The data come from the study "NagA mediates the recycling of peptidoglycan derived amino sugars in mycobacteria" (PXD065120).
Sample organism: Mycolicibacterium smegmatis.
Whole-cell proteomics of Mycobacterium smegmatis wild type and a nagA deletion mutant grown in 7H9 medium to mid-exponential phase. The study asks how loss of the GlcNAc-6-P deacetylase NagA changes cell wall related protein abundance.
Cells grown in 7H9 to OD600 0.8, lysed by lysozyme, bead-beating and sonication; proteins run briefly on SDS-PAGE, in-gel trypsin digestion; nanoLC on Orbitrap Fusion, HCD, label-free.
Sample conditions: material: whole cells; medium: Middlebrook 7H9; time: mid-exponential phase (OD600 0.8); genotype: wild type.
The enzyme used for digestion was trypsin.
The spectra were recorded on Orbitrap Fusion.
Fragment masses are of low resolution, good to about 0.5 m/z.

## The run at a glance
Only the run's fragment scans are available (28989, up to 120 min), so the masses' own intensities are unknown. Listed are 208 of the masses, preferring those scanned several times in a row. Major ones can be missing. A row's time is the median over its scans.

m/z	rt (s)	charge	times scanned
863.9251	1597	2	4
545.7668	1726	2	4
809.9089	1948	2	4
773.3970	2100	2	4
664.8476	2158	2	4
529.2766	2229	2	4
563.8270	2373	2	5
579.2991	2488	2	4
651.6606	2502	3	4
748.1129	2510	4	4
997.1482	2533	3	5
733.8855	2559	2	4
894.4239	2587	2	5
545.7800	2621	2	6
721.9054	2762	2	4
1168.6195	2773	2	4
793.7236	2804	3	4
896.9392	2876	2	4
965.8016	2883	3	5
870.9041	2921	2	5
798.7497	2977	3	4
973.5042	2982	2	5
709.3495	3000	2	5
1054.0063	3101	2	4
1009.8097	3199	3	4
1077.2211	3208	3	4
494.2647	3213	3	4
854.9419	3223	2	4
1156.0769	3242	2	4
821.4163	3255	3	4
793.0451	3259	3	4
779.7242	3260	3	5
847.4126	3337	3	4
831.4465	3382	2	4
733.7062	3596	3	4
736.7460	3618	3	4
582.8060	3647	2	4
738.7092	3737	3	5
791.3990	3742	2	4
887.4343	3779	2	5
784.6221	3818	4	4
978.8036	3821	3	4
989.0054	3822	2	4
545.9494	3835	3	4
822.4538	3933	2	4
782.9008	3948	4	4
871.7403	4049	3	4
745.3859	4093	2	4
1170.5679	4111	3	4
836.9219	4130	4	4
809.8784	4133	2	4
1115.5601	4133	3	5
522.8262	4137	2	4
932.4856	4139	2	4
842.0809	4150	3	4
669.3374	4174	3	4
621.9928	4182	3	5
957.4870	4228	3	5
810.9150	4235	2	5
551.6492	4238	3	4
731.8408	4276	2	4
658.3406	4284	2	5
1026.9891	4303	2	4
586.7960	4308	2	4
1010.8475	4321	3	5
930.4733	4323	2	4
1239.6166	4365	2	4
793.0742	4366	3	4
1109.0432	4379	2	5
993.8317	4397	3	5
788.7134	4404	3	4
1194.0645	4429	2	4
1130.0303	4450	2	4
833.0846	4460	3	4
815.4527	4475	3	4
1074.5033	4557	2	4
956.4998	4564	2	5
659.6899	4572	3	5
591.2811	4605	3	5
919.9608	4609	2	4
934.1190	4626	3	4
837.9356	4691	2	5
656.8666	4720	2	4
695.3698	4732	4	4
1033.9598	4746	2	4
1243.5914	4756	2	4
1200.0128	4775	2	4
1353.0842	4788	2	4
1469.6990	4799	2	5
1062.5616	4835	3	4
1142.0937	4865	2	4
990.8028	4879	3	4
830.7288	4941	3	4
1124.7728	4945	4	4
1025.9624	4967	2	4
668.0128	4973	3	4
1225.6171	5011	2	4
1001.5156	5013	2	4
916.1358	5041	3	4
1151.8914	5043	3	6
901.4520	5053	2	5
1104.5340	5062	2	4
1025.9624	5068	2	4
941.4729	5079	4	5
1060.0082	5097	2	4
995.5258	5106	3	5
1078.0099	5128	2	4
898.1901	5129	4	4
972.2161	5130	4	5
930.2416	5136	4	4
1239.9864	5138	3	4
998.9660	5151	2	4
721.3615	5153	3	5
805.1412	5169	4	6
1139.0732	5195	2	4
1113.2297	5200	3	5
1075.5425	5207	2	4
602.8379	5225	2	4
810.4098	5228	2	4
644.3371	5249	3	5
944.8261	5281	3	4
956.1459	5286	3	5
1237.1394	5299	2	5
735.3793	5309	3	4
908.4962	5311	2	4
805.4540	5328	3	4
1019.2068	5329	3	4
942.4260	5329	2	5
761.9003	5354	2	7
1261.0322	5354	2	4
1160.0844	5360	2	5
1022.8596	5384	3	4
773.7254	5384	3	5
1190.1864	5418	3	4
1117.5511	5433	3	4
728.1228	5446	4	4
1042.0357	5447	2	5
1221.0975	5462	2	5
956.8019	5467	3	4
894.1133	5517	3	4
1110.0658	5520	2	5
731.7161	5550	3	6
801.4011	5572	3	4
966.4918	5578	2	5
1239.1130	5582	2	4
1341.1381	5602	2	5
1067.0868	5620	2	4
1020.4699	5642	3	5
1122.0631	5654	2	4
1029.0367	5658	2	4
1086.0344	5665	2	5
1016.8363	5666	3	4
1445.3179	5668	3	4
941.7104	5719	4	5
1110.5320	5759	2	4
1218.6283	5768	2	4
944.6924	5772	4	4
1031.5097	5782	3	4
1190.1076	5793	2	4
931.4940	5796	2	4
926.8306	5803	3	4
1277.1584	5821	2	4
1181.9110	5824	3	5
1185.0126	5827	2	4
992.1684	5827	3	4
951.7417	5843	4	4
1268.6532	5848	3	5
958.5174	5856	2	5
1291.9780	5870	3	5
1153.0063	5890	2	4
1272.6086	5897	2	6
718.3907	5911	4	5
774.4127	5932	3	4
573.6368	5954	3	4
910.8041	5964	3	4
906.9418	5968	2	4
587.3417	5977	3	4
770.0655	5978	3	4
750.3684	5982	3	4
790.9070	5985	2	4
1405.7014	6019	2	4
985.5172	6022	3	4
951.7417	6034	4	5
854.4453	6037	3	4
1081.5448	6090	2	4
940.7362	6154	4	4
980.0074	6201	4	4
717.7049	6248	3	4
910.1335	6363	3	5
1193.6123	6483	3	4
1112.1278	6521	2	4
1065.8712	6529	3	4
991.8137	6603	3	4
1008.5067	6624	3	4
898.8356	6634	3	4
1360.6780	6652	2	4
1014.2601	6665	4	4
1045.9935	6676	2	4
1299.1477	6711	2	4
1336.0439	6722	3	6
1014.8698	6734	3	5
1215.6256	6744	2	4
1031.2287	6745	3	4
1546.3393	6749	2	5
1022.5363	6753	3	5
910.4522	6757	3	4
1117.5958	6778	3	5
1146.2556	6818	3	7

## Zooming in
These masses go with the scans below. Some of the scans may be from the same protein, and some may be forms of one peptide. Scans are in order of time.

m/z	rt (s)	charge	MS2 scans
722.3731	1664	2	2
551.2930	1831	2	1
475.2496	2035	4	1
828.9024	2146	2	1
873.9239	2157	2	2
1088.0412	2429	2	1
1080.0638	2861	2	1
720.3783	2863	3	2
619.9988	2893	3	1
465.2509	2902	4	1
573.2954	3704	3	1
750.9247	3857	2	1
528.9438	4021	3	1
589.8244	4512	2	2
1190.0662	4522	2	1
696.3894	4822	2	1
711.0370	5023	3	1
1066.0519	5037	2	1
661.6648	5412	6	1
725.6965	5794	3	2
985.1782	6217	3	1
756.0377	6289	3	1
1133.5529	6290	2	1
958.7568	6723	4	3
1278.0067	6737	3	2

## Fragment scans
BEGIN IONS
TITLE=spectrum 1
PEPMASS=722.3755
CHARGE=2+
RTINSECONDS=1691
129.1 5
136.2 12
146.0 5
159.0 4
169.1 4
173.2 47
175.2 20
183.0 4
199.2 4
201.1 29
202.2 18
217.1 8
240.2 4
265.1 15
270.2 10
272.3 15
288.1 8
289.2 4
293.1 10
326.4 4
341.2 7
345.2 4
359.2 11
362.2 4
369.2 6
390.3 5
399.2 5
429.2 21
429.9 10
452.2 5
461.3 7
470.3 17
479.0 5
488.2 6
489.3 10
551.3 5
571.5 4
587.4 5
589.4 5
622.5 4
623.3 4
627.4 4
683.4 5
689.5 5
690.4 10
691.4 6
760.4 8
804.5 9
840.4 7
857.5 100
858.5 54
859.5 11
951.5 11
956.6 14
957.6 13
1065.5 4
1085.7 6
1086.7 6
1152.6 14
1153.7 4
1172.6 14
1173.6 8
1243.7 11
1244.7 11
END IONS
Top candidate: SIASEVPAAEKADR (very strong, 99%)
Identified fragments:
857.5,y8
858.5,y8 13C
173.2,a2
201.1,b2
429.2,y8++
175.2,y1
470.3,b5-H2O
272.3,b3
1172.6,y11
956.6,y9
359.2,b4
1243.7,y12
1244.7,y12 13C
489.3,y4
1173.6,y11 13C
760.4,y7
840.4,y8-NH3
341.2,b4-H2O
1085.7,y10
488.2,b5
1086.7,y10 13C
479.0,y9++
689.5,y6
587.4,b6
1065.5,b11-H2O
183.0,b2-H2O
622.5,y12++

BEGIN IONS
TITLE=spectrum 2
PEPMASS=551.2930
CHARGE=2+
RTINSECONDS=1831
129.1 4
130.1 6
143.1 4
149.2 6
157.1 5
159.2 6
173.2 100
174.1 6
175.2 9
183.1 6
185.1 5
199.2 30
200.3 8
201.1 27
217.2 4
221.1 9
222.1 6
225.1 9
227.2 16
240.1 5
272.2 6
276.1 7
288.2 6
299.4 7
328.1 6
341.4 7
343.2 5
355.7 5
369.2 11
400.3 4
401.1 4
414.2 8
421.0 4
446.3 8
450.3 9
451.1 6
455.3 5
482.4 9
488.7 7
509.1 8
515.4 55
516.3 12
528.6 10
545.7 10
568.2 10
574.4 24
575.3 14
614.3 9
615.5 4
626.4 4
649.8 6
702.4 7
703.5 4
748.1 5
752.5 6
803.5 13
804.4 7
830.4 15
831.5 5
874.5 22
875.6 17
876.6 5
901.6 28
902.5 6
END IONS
Compared with scan 1, this peptide measures about 342.16 Da lighter. Shared peaks include scan 1's b2 and b3. Shifted by that mass: scan 1's y8 to 515.4 (y5 here), y9 to 614.3 (y6 here), y11 to 830.4 (y8 here), y12 to 901.6 (y9 here).
Top candidate: SIASEVPAAEK (strong, 90%); or SIASDIPAAEK (very weak, 5%)
Another sequence also explains some of the peaks.
Identified fragments, assuming the first:
173.2,a2
515.4,y5
901.6,y9
201.1,b2
830.4,y8
516.3,y5 13C
614.3,y6
276.1,y2
272.2,b3
183.1,b2-H2O
130.1,y1-NH3
902.5,y9 13C
831.5,y8 13C
129.1,y1-H2O
400.3,y4-H2O

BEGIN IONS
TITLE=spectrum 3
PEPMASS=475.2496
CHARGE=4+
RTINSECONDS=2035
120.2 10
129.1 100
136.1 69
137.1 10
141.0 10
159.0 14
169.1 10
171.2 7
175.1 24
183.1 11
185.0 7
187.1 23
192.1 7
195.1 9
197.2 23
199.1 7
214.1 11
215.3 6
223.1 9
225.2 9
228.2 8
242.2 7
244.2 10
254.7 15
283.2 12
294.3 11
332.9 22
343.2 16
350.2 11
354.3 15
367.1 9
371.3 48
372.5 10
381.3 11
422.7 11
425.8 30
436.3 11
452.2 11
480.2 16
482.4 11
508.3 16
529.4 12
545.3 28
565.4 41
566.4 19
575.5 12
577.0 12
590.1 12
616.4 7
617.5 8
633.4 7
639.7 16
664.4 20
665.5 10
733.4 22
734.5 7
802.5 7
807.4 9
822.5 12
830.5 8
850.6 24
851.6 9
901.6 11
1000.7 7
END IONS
Top candidate: LKADESYQIGEVGHPVR (very strong, 99%)
Identified fragments:
136.1,Y immonium
371.3,y3
565.4,y5
425.8,y8++
175.1,y1
850.6,y8
332.9,y6++
664.4,y6
566.4,y5 13C
508.3,y4
254.7,y4++
354.3,y3-NH3
283.2,y5++
482.4,y9++
665.5,y6 13C
851.6,y8 13C
807.4,b7
616.4,a6
242.2,b2

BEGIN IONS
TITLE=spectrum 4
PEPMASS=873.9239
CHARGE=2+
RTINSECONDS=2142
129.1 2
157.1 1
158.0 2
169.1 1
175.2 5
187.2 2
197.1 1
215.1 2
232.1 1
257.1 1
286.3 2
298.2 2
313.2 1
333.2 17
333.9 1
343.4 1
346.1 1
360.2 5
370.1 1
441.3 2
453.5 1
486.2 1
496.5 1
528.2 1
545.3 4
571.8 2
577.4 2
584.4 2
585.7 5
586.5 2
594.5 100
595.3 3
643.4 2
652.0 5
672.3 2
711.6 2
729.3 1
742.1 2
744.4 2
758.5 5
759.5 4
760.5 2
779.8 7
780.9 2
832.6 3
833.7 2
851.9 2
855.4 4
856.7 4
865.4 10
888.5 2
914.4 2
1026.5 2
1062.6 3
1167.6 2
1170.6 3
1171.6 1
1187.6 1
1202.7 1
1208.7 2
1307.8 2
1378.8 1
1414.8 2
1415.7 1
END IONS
Top candidate: ITTEDPANGFRPDTGR (very strong, 99%)
Identified fragments:
594.5,y11++
333.2,y3
652.0,y12++
175.2,y1
545.3,y5
1170.6,y11-NH3
298.2,b3-H2O
187.2,a2
888.5,y8-NH3
1171.6,y11-NH3 13C

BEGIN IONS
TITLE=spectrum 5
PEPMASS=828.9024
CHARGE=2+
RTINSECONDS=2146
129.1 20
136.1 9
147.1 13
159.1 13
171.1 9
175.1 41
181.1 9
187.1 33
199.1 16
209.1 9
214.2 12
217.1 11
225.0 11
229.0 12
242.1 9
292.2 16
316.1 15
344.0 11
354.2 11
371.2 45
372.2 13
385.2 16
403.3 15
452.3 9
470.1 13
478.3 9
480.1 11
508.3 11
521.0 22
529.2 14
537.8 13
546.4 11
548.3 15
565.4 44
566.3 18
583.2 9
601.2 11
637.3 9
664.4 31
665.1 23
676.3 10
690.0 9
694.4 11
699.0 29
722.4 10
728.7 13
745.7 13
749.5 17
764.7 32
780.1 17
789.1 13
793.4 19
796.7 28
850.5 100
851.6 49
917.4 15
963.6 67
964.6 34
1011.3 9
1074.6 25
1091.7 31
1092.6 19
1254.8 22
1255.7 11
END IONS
Against scan 3, the neutral mass is about 241.18 Da lighter. Shared peaks include scan 3's y1, y3, y4, y5, y6 and y8.
Top candidate: ADESYQIGEVGHPVR (very strong, 99%)
Identified fragments:
850.5,y8
963.6,y9
851.6,y8 13C
371.2,y3
565.4,y5
175.1,y1
964.6,y9 13C
187.1,b2
1091.7,y10
664.4,y6
1254.8,y11
793.4,y7 or y14++
385.2,b4-H2O
548.3,b5-H2O
316.1,b3
403.3,b4
372.2,y3 13C
159.1,a2
508.3,y4
546.4,y10++
694.4,b6
1255.7,y11 13C
676.3,b6-H2O
136.1,Y immonium

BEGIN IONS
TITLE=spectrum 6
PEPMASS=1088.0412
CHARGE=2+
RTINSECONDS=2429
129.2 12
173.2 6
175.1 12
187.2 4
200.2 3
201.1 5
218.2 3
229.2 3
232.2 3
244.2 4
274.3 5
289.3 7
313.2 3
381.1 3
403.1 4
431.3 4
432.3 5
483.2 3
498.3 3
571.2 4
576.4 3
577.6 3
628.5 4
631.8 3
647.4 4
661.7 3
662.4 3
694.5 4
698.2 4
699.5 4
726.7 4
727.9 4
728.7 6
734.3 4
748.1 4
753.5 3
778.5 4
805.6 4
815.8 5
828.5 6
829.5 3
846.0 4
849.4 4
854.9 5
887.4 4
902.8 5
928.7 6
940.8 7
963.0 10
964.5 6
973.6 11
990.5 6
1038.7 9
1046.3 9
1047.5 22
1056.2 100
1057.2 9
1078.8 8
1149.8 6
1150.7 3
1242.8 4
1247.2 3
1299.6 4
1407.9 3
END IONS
Top candidate: LDGGTNLGAEISAHFDSMLVK (strong, 90%)
Identified fragments:
1047.5,y9
129.2,y1-H2O
1078.8,p-H2O++
728.7,b8
928.7,b10
577.6,y5

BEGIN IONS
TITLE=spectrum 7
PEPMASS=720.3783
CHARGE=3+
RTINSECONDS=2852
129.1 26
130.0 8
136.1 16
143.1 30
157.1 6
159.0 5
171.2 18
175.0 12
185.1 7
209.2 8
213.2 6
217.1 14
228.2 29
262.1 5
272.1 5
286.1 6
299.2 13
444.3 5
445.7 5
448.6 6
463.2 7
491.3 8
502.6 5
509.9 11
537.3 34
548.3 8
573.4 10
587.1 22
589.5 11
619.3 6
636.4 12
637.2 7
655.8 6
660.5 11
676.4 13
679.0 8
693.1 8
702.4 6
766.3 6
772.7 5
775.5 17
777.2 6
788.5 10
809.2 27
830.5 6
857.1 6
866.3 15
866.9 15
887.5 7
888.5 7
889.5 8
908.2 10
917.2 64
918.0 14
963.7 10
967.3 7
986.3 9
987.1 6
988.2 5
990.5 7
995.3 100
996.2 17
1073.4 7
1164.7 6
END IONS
Top candidate: AVGVTDTTFRDAHQSLLATR (very strong, 99%)
Identified fragments:
995.3,y18++
917.2,y16++
143.1,a2
228.2,b3
809.2,y14++
171.2,b2
866.9,y15++
299.2,a4
175.0,y1
660.5,y6
788.5,y7
573.4,y5
908.2,y16-H2O++
986.3,y18-H2O++
157.1,y1-H2O

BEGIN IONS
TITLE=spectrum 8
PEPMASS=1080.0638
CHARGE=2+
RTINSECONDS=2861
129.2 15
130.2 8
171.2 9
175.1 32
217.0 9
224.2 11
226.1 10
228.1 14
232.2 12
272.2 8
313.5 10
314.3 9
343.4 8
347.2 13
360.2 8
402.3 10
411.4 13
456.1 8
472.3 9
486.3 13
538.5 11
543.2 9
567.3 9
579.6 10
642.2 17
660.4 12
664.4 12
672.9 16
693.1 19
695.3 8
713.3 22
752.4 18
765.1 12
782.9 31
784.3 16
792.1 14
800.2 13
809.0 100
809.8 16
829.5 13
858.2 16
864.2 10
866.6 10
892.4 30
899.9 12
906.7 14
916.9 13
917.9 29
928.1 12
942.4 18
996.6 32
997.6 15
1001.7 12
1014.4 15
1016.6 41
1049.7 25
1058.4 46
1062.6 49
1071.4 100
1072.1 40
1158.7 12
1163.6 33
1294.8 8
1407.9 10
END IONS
The same neutral mass as scan 7, in a different charge state and at about the same time. The peaks in common include that scan's b2, b3, y1, y6, y14++, y15++ and y16++.
Top candidate: AVGVTDTTFRDAHQSLLATR (very strong, 99%)
Identified fragments:
1071.4,p-H2O++
809.0,y14++
1163.6,b11
996.6,y9
175.1,y1
892.4,b9
997.6,y9 13C
228.1,b3
347.2,y3
916.9,y16++
660.4,y6
866.6,y15++
171.2,b2
543.2,b6

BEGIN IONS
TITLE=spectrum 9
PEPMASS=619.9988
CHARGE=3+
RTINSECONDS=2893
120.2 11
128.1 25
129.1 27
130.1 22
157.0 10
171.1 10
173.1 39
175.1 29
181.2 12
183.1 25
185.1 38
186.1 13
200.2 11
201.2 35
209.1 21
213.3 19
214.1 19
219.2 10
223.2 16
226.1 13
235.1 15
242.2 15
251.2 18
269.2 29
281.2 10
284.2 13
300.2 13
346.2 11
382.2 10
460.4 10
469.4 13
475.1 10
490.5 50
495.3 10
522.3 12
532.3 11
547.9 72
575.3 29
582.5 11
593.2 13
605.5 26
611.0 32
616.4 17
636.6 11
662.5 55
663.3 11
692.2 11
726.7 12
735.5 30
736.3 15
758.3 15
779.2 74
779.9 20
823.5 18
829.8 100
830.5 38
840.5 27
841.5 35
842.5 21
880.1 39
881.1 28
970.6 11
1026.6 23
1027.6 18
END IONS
Top candidate: VTTSFIDDRPHLLTSR (very strong, 99%)
Identified fragments:
829.8,y14++
779.2,y13++
547.9,y9++
490.5,y8++
173.1,a2
880.1,y15++
201.2,b2
735.5,y12++
175.1,y1
605.5,y10++
183.1,b2-H2O
823.5,y7
284.2,b3-H2O
120.2,F immonium
692.2,b12++
157.0,y1-H2O

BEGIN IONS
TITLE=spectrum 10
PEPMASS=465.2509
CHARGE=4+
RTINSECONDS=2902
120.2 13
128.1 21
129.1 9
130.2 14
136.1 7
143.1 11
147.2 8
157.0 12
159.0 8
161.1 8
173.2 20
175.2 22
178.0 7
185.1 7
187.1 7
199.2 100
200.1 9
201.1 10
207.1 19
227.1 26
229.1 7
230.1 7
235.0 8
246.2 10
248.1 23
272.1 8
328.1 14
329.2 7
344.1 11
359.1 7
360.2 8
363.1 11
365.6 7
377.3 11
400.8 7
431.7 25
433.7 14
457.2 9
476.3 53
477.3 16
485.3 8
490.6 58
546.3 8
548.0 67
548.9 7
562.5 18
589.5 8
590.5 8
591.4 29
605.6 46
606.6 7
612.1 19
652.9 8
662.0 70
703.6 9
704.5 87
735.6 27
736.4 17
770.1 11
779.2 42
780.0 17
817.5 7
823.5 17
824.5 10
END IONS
The same neutral mass as scan 9, in a different charge state and at about the same time. Shared peaks include that scan's b2, y1, y7, y9++, y10++, y12++ and y13++.
Top candidate: VTTSFIDDRPHLLTSR (very strong, 99%)
Identified fragments:
662.0,y11++
548.0,y9++
490.6,y8++ or y12+++
476.3,y4
605.6,y10++
779.2,y13++
735.6,y12++
175.2,y1
173.2,a2
823.5,y7
477.3,y4 13C
120.2,F immonium
363.1,y3
824.5,y7 13C
201.1,b2
589.5,y5
652.9,y11-H2O++

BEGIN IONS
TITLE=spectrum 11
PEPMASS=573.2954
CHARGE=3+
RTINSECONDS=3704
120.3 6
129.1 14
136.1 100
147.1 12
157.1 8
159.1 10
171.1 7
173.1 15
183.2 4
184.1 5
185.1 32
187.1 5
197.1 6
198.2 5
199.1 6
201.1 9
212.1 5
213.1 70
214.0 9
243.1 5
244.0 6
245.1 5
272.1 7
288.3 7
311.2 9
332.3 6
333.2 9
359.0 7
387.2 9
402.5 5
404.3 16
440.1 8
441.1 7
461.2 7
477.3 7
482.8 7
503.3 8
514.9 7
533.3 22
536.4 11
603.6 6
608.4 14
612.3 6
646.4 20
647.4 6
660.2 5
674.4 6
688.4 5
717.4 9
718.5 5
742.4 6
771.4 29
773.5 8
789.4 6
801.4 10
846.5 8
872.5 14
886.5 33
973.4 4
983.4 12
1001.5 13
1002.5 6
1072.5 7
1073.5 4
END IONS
Top candidate: VTDRESLAEAIEAASR (very strong, 99%)
Identified fragments:
533.3,y5
646.4,y6
404.3,y4
173.1,a2
872.5,b8
1001.5,b9
801.4,b7
333.2,y3
717.4,y7
201.1,b2
387.2,y4-NH3
773.5,a7
157.1,y1-H2O
846.5,y8
288.3,a3
1072.5,b10
647.4,y6 13C
1002.5,b9 13C
688.4,b6
718.5,y7 13C
1073.5,b10 13C
183.2,b2-H2O

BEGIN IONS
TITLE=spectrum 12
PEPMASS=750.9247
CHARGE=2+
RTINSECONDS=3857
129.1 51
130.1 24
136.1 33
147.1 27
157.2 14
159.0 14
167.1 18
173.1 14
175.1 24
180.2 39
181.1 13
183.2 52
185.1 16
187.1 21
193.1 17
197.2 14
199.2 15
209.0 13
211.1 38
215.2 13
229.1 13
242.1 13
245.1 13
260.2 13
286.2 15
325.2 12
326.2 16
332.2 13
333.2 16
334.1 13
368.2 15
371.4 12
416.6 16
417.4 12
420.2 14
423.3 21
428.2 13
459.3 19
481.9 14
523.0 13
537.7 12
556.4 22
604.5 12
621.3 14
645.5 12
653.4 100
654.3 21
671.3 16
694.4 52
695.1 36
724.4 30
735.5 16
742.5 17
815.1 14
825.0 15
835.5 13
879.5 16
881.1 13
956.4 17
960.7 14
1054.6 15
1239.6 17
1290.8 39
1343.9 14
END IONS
Top candidate: LPPLDLQAPPPAGSK (very strong, 99%)
Identified fragments:
653.4,y7
694.4,y14++
183.2,a2
129.1,y1-H2O
1290.8,y13
211.1,b2
724.4,y8
147.1,y1
556.4,y6
654.3,y7 13C
459.3,y5
193.1,b2-H2O

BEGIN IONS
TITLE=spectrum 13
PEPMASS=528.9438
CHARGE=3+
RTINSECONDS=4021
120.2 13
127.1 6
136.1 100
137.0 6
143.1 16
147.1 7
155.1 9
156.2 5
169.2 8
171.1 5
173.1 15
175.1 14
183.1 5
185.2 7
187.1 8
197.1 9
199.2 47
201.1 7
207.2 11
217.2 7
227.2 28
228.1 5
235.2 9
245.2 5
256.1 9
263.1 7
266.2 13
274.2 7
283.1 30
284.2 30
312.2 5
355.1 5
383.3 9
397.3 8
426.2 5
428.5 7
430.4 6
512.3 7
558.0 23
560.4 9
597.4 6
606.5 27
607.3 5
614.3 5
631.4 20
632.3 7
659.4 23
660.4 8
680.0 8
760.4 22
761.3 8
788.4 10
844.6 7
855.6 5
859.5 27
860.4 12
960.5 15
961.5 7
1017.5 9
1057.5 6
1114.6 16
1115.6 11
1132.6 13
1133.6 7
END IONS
Top candidate: LLFPGPTAEFEAHR (very strong, 99%)
Identified fragments:
199.2,a2
227.2,b2
606.5,y11++
859.5,y7
558.0,y10++
659.4,y5
1114.6,y10
960.5,y8
175.1,y1
120.2,F immonium
860.4,y7 13C
1115.6,y10 13C
788.4,y6
383.3,y3
660.4,y5 13C
680.0,y12++
961.5,y8 13C
512.3,y4
1057.5,y9
430.4,y7++
312.2,y2

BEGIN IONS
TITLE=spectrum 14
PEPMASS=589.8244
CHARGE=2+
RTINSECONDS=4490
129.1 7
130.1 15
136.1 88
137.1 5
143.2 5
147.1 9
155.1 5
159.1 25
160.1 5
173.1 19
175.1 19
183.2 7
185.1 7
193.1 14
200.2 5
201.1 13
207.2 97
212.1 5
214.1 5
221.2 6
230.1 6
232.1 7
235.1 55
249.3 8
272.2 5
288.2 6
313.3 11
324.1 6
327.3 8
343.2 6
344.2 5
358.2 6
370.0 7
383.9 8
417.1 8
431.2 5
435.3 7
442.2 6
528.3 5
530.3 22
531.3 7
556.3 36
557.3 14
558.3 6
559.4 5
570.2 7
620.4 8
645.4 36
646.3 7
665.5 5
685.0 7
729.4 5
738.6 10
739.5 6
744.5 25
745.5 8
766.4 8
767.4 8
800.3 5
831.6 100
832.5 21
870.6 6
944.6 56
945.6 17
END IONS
Top candidate: AYLSVDEIIR (very strong, 99%)
Identified fragments:
831.6,y7
207.2,a2
136.1,Y immonium
944.6,y8
235.1,b2
645.4,y5
744.5,y6
530.3,y4
832.5,y7 13C
175.1,y1
945.6,y8 13C
745.5,y6 13C
646.3,y5 13C
435.3,b4
531.3,y4 13C
288.2,y2

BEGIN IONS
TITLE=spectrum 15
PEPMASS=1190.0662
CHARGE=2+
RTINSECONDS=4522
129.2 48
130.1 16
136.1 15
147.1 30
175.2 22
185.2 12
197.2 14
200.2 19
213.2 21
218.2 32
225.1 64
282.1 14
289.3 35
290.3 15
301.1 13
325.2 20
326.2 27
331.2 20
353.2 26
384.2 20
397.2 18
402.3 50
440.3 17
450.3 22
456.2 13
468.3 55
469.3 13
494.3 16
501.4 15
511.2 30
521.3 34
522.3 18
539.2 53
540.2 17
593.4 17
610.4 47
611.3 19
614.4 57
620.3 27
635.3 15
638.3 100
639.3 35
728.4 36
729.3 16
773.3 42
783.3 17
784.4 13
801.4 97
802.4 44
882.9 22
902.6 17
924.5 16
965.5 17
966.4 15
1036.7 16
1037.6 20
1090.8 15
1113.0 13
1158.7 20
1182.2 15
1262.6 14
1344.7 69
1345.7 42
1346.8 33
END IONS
Top candidate: HSGADAVYPGYGFLSENPDLAAK (very strong, 99%)
Identified fragments:
638.3,b7
801.4,b8
225.1,b2
614.4,y6
468.3,b5
539.2,b6
402.3,y4
129.2,y1-H2O
802.4,b8 13C
773.3,a8
728.4,y7
289.3,y3
639.3,b7 13C
521.3,b6-H2O
218.2,y2
511.2,a6
147.1,y1
620.3,b7-H2O
353.2,b4
450.3,b5-H2O
325.2,a4
200.2,y2-H2O
783.3,b8-H2O
540.2,b6 13C
729.3,y7 13C
136.1,Y immonium
197.2,a2
282.1,b3
469.3,b5 13C

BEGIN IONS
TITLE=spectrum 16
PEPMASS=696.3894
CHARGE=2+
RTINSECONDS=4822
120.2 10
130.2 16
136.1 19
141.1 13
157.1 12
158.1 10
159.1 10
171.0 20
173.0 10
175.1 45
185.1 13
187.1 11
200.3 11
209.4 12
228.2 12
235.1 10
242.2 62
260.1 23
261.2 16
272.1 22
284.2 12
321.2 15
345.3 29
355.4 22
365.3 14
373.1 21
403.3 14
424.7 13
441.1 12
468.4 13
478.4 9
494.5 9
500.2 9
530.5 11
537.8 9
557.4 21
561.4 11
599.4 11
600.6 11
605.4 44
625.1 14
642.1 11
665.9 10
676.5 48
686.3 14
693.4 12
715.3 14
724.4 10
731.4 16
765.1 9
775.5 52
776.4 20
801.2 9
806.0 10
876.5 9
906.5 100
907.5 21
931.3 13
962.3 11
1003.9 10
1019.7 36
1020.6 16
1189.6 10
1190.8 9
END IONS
Top candidate: TTGLLMVAPYVAR (very strong, 99%)
Identified fragments:
906.5,y8
242.2,b3-H2O
775.5,y7
676.5,y6
175.1,y1 or a2
605.4,y5
1019.7,y9
345.3,y3
260.1,b3
907.5,y8 13C
373.1,b4
776.4,y7 13C
136.1,Y immonium
1020.6,y9 13C
185.1,b2-H2O
468.4,b5-H2O
157.1,y1-H2O
228.2,y2-H2O
599.4,b6-H2O
1189.6,y11
1190.8,y11 13C

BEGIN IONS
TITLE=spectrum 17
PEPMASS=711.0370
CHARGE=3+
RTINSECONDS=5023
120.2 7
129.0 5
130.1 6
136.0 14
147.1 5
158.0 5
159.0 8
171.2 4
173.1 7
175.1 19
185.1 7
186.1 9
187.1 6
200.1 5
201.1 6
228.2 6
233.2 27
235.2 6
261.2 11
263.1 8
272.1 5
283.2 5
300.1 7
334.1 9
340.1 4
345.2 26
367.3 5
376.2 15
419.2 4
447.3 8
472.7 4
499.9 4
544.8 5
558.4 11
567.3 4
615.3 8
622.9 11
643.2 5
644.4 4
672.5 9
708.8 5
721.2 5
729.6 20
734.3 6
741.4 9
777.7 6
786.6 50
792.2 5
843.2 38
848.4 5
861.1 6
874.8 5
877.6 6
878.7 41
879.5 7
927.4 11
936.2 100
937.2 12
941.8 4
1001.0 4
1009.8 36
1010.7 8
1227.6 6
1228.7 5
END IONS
Top candidate: IFDALNNVESMRPAIDAVR (very strong, 99%)
Identified fragments:
936.2,y17++
786.6,y14++
878.7,y16++
843.2,y15++
1009.8,y18++
233.2,a2
345.2,y3
729.6,y13++
175.1,y1
376.2,b3
558.4,y10++
927.4,y17-NH3++ or y17-H2O++
261.2,b2
622.9,y11++
741.4,y7
672.5,y12++
447.3,b4
120.2,F immonium
173.1,y3++
1227.6,y11-NH3
1228.7,y11-NH3 13C
499.9,b9-H2O++

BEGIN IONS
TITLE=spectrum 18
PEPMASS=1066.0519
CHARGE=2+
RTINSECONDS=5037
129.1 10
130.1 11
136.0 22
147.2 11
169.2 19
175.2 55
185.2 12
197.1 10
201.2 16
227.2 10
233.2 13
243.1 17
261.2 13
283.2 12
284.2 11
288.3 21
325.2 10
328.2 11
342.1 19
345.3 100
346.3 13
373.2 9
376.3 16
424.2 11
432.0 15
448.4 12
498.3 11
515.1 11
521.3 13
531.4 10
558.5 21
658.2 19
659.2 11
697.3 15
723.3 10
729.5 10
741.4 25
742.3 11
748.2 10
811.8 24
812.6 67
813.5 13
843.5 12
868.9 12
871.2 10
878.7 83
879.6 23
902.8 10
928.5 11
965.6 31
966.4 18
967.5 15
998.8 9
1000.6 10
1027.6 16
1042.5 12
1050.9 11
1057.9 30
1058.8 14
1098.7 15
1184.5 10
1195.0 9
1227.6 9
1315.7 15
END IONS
The same neutral mass as scan 17, in a different charge state and at about the same time. Shared peaks include that scan's b2, b3, y1, y3, y7, y10++, y13++ and y16++.
Top candidate: IFDALNNVESMRPAIDAVR (strong, 90%)
Identified fragments:
345.3,y3
878.7,y16++
175.2,y1
1057.9,p-NH3++
741.4,y7
558.5,y10++
243.1,b2-H2O
376.3,b3
261.2,b2
233.2,a2
742.3,y7 13C
328.2,y3-NH3
515.1,y9++
729.5,y13++

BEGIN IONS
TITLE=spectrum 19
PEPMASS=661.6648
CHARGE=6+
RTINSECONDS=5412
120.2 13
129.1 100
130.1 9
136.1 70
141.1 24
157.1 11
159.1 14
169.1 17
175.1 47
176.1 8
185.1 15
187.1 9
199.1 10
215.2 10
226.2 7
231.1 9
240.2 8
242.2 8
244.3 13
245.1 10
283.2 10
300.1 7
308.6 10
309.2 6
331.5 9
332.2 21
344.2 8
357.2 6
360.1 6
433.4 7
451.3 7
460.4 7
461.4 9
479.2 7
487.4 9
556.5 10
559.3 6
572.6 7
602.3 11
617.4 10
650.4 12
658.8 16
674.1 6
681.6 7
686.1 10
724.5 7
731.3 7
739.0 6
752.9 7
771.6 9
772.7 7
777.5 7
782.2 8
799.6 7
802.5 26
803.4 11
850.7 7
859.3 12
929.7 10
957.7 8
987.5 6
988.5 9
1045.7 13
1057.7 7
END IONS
Top candidate: no reliable match

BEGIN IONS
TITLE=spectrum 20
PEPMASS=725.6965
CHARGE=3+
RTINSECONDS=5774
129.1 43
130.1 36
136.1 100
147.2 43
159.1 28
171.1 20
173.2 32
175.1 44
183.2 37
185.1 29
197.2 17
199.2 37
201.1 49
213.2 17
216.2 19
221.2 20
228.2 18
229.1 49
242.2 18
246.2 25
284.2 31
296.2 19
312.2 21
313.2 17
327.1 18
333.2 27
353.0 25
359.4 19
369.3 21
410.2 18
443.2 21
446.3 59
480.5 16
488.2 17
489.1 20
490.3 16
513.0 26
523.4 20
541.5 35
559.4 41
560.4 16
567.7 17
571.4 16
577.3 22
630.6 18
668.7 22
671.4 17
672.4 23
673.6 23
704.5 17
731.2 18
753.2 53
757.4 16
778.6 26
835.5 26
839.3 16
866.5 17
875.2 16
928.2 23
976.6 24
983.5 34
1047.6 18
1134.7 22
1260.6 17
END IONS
Top candidate: LDGGTNLGAEISAHFDSMLVK (very strong, 99%)
Identified fragments:
753.2,y14++
201.1,a2
229.1,b2
147.2,y1
129.1,y1-H2O
246.2,y2
976.6,y8
577.3,y5
1134.7,y10
359.4,y3
1047.6,y9
228.2,y2-H2O
567.7,y10++
866.5,y16++
671.4,b7
839.3,y7

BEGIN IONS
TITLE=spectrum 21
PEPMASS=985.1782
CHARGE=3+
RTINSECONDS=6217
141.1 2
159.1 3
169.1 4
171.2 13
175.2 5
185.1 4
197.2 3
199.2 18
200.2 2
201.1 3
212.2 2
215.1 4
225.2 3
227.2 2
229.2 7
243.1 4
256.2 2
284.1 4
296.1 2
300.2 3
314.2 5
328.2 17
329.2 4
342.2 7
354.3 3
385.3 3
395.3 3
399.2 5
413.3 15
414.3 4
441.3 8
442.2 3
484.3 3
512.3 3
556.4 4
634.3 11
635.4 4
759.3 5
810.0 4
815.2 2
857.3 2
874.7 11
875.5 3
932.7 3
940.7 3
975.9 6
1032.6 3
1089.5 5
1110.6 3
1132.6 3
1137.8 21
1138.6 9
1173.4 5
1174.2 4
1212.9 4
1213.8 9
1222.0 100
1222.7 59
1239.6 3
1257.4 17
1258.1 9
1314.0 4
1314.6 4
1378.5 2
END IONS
Top candidate: VVELAPAPNLSDELRQQIC[Carbamidomethyl]ADAVAFAR (very strong, 99%)
Identified fragments:
1222.0,y22++
1137.8,y20++
199.2,b2
1257.4,y23++
328.2,b3
413.3,a4
171.2,a2
634.3,y6
874.7,y15++
441.3,b4
229.2,y2-NH3
175.2,y1
635.4,y6 13C
810.0,y14++
512.3,b5
484.3,a5
442.2,b4 13C
300.2,a3
197.2,y3++

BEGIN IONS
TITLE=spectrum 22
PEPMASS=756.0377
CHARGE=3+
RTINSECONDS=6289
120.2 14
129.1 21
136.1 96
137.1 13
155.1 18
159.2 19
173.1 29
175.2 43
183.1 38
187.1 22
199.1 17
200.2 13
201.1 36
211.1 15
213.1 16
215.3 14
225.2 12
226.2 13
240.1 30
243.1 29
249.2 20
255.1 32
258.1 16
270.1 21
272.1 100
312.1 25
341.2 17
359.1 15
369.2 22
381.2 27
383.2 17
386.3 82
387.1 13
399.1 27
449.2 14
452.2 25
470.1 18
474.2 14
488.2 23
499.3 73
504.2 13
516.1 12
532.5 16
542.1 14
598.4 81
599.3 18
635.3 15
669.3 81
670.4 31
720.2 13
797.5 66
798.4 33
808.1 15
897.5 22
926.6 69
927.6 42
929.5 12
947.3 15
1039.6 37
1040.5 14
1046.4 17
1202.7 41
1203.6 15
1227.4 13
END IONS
Top candidate: EAESAFGDASVYLEQAVLNPR (very strong, 99%)
Identified fragments:
272.1,y2
136.1,Y immonium
386.3,y3
598.4,y5
669.3,y6
499.3,y4
926.6,y8
797.5,y7
175.2,y1
927.6,y8 13C
1202.7,y10
183.1,b2-H2O
1039.6,y9
201.1,b2
798.4,y7 13C
255.1,y2-NH3
670.4,y6 13C
173.1,a2
399.1,b4-H2O
312.1,b3-H2O
488.2,b5
369.2,y3-NH3
470.1,b5-H2O
599.3,y5 13C
1046.4,b11-H2O or b20++
1203.6,y10 13C
635.3,b6
474.2,b10-H2O++
120.2,F immonium
1040.5,y9 13C
387.1,y3 13C
1227.4,b12

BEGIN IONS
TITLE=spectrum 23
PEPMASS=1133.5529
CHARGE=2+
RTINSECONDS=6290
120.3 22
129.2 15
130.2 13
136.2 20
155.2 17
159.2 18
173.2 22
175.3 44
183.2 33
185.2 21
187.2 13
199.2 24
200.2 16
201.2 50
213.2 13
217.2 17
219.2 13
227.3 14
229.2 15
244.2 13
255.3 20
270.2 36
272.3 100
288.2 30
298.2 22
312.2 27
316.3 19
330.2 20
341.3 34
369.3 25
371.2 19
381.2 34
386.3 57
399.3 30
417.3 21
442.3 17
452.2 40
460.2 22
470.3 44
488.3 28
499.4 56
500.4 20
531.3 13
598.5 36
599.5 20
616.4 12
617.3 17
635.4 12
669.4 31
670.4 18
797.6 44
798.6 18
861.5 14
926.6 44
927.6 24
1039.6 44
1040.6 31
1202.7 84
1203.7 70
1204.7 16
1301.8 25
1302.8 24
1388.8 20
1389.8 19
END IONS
Same neutral mass as scan 22, at another charge and at about the same time. The peaks in common include that scan's y3, y4, y5, y6, y7, y8, y9 and y10.
Top candidate: EAESAFGDASVYLEQAVLNPR (very strong, 99%)
Identified fragments:
272.3,y2
1202.7,y10
1203.7,y10 13C
386.3,y3
499.4,y4
201.2,b2
926.6,y8
797.6,y7
175.3,y1
470.3,b5-H2O
1039.6,y9
598.5,y5
183.2,b2-H2O
669.4,y6
1040.6,y9 13C
399.3,b4-H2O
488.3,b5
312.2,b3-H2O
1301.8,y11
369.3,y3-NH3
927.6,y8 13C
1302.8,y11 13C
460.2,a5
120.3,F immonium
173.2,a2
417.3,b4
500.4,y4 13C
255.3,y2-NH3
136.2,Y immonium
330.2,b3
1388.8,y12
1389.8,y12 13C
670.4,y6 13C
798.6,y7 13C
617.3,b6-H2O
635.4,b6

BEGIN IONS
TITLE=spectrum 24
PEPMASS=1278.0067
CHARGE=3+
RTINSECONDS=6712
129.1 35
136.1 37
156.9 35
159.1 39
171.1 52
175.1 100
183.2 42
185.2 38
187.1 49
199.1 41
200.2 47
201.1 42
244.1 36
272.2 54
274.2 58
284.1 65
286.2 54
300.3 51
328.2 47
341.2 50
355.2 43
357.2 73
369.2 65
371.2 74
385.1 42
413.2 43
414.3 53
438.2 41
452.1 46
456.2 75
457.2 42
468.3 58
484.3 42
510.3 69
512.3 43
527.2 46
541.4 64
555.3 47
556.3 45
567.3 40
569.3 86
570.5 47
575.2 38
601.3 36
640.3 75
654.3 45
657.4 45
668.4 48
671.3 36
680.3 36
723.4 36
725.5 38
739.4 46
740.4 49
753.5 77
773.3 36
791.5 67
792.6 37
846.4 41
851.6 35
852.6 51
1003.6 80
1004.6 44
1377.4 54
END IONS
Top candidate: VVGDLALALVGAGITAEEFAEDPAKYDIPDSVIGFLR (strong, 90%)
Identified fragments:
175.1,y1
1003.6,y9
371.2,b4
791.5,y7
1377.4,y25++
171.1,a2
852.6,b9
668.4,b7
555.3,b6
739.4,b8
1004.6,y9 13C
484.3,b5
136.1,Y immonium
792.6,y7 13C

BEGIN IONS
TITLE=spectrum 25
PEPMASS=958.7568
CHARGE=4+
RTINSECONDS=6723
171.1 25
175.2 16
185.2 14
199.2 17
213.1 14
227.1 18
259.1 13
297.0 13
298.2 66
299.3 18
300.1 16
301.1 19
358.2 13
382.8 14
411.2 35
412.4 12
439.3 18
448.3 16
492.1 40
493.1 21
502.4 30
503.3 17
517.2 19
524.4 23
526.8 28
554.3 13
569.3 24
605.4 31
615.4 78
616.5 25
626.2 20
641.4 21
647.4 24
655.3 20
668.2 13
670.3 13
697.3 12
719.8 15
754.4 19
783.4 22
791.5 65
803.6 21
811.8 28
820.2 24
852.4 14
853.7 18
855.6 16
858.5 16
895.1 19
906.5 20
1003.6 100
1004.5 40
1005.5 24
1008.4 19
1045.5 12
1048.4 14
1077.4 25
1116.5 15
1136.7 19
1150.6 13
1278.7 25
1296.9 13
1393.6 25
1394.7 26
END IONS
The same neutral mass as scan 24, at another charge and at about the same time. Recurring here: that scan's b9, y1, y7 and y9.
Top candidate: VVGDLALALVGAGITAEEFAEDPAKYDIPDSVIGFLR (strong, 90%)
Identified fragments:
1003.6,y9
791.5,y7
1004.5,y9 13C
605.4,y5
502.4,y9++
1394.7,y12
171.1,a2
1077.4,y19++
906.5,y8
1136.7,b13
199.2,b2
175.2,y1
852.4,b9

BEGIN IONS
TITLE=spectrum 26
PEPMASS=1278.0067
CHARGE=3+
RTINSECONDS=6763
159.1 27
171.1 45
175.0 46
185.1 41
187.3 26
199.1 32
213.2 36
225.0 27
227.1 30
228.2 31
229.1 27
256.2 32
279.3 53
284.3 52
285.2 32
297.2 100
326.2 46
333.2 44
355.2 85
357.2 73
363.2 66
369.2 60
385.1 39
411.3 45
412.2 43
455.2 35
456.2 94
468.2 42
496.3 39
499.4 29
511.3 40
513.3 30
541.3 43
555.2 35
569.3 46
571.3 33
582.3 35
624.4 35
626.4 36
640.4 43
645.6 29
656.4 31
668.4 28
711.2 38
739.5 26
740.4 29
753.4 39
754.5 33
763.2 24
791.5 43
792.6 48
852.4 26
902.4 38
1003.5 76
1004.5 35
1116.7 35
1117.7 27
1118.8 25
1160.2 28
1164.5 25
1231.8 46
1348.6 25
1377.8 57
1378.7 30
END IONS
Same precursor as scan 24. Shared peaks include that scan's b6, b7, b8, b9, y1, y7 and y9.
Top candidate: VVGDLALALVGAGITAEEFAEDPAKYDIPDSVIGFLR (strong, 90%)
Identified fragments:
1003.5,y9
1231.8,y11
175.0,y1
171.1,a2
791.5,y7
1004.5,y9 13C
1116.7,y10
555.2,b6
256.2,b3
199.1,b2
228.2,a3
668.4,b7
1117.7,y10 13C
739.5,b8
852.4,b9
1348.6,y24++

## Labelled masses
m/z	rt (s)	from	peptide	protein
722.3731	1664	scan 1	SIASEVPAAEKADR	pca
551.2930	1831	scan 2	SIASEVPAAEK	pca
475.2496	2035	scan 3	LKADESYQIGEVGHPVR	pca
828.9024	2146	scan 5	ADESYQIGEVGHPVR	pca
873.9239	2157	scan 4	ITTEDPANGFRPDTGR	pca
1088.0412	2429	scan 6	LDGGTNLGAEISAHFDSMLVK	pca
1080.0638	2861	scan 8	AVGVTDTTFRDAHQSLLATR	pca
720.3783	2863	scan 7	AVGVTDTTFRDAHQSLLATR	pca
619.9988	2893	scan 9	VTTSFIDDRPHLLTSR	pca
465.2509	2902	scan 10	VTTSFIDDRPHLLTSR	pca
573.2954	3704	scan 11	VTDRESLAEAIEAASR	pca
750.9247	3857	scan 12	LPPLDLQAPPPAGSK	pca
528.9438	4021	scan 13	LLFPGPTAEFEAHR	pca
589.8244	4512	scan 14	AYLSVDEIIR	pca
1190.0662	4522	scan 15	HSGADAVYPGYGFLSENPDLAAK	pca
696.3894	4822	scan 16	TTGLLMVAPYVAR	pca
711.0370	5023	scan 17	IFDALNNVESMRPAIDAVR	pca
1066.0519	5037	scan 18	IFDALNNVESMRPAIDAVR	pca
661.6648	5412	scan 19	unassigned	-
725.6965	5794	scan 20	LDGGTNLGAEISAHFDSMLVK	pca
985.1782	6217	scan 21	VVELAPAPNLSDELRQQIC[Carbamidomethyl]ADAVAFAR	pca
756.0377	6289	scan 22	EAESAFGDASVYLEQAVLNPR	pca
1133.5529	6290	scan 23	EAESAFGDASVYLEQAVLNPR	pca
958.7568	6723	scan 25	VVGDLALALVGAGITAEEFAEDPAKYDIPDSVIGFLR	pca
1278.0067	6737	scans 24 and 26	VVGDLALALVGAGITAEEFAEDPAKYDIPDSVIGFLR	pca

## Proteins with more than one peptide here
- Scans 1, 2, 3, 4, 5, 6, 7, 8, 9, 10, 11, 12, 13, 14, 15, 16, 17, 18, 20, 21, 22, 23, 24, 25 and 26: 18 peptides of Pyruvate carboxylase (pca, I7G857). These scans cover residues 43-69, 73-95, 171-207, 238-264, 342-357, 371-391, 439-454, 489-503, 523-542, 545-557, 637-655, 872-908, 961-974 and 1043-1056 of its 1127 residues.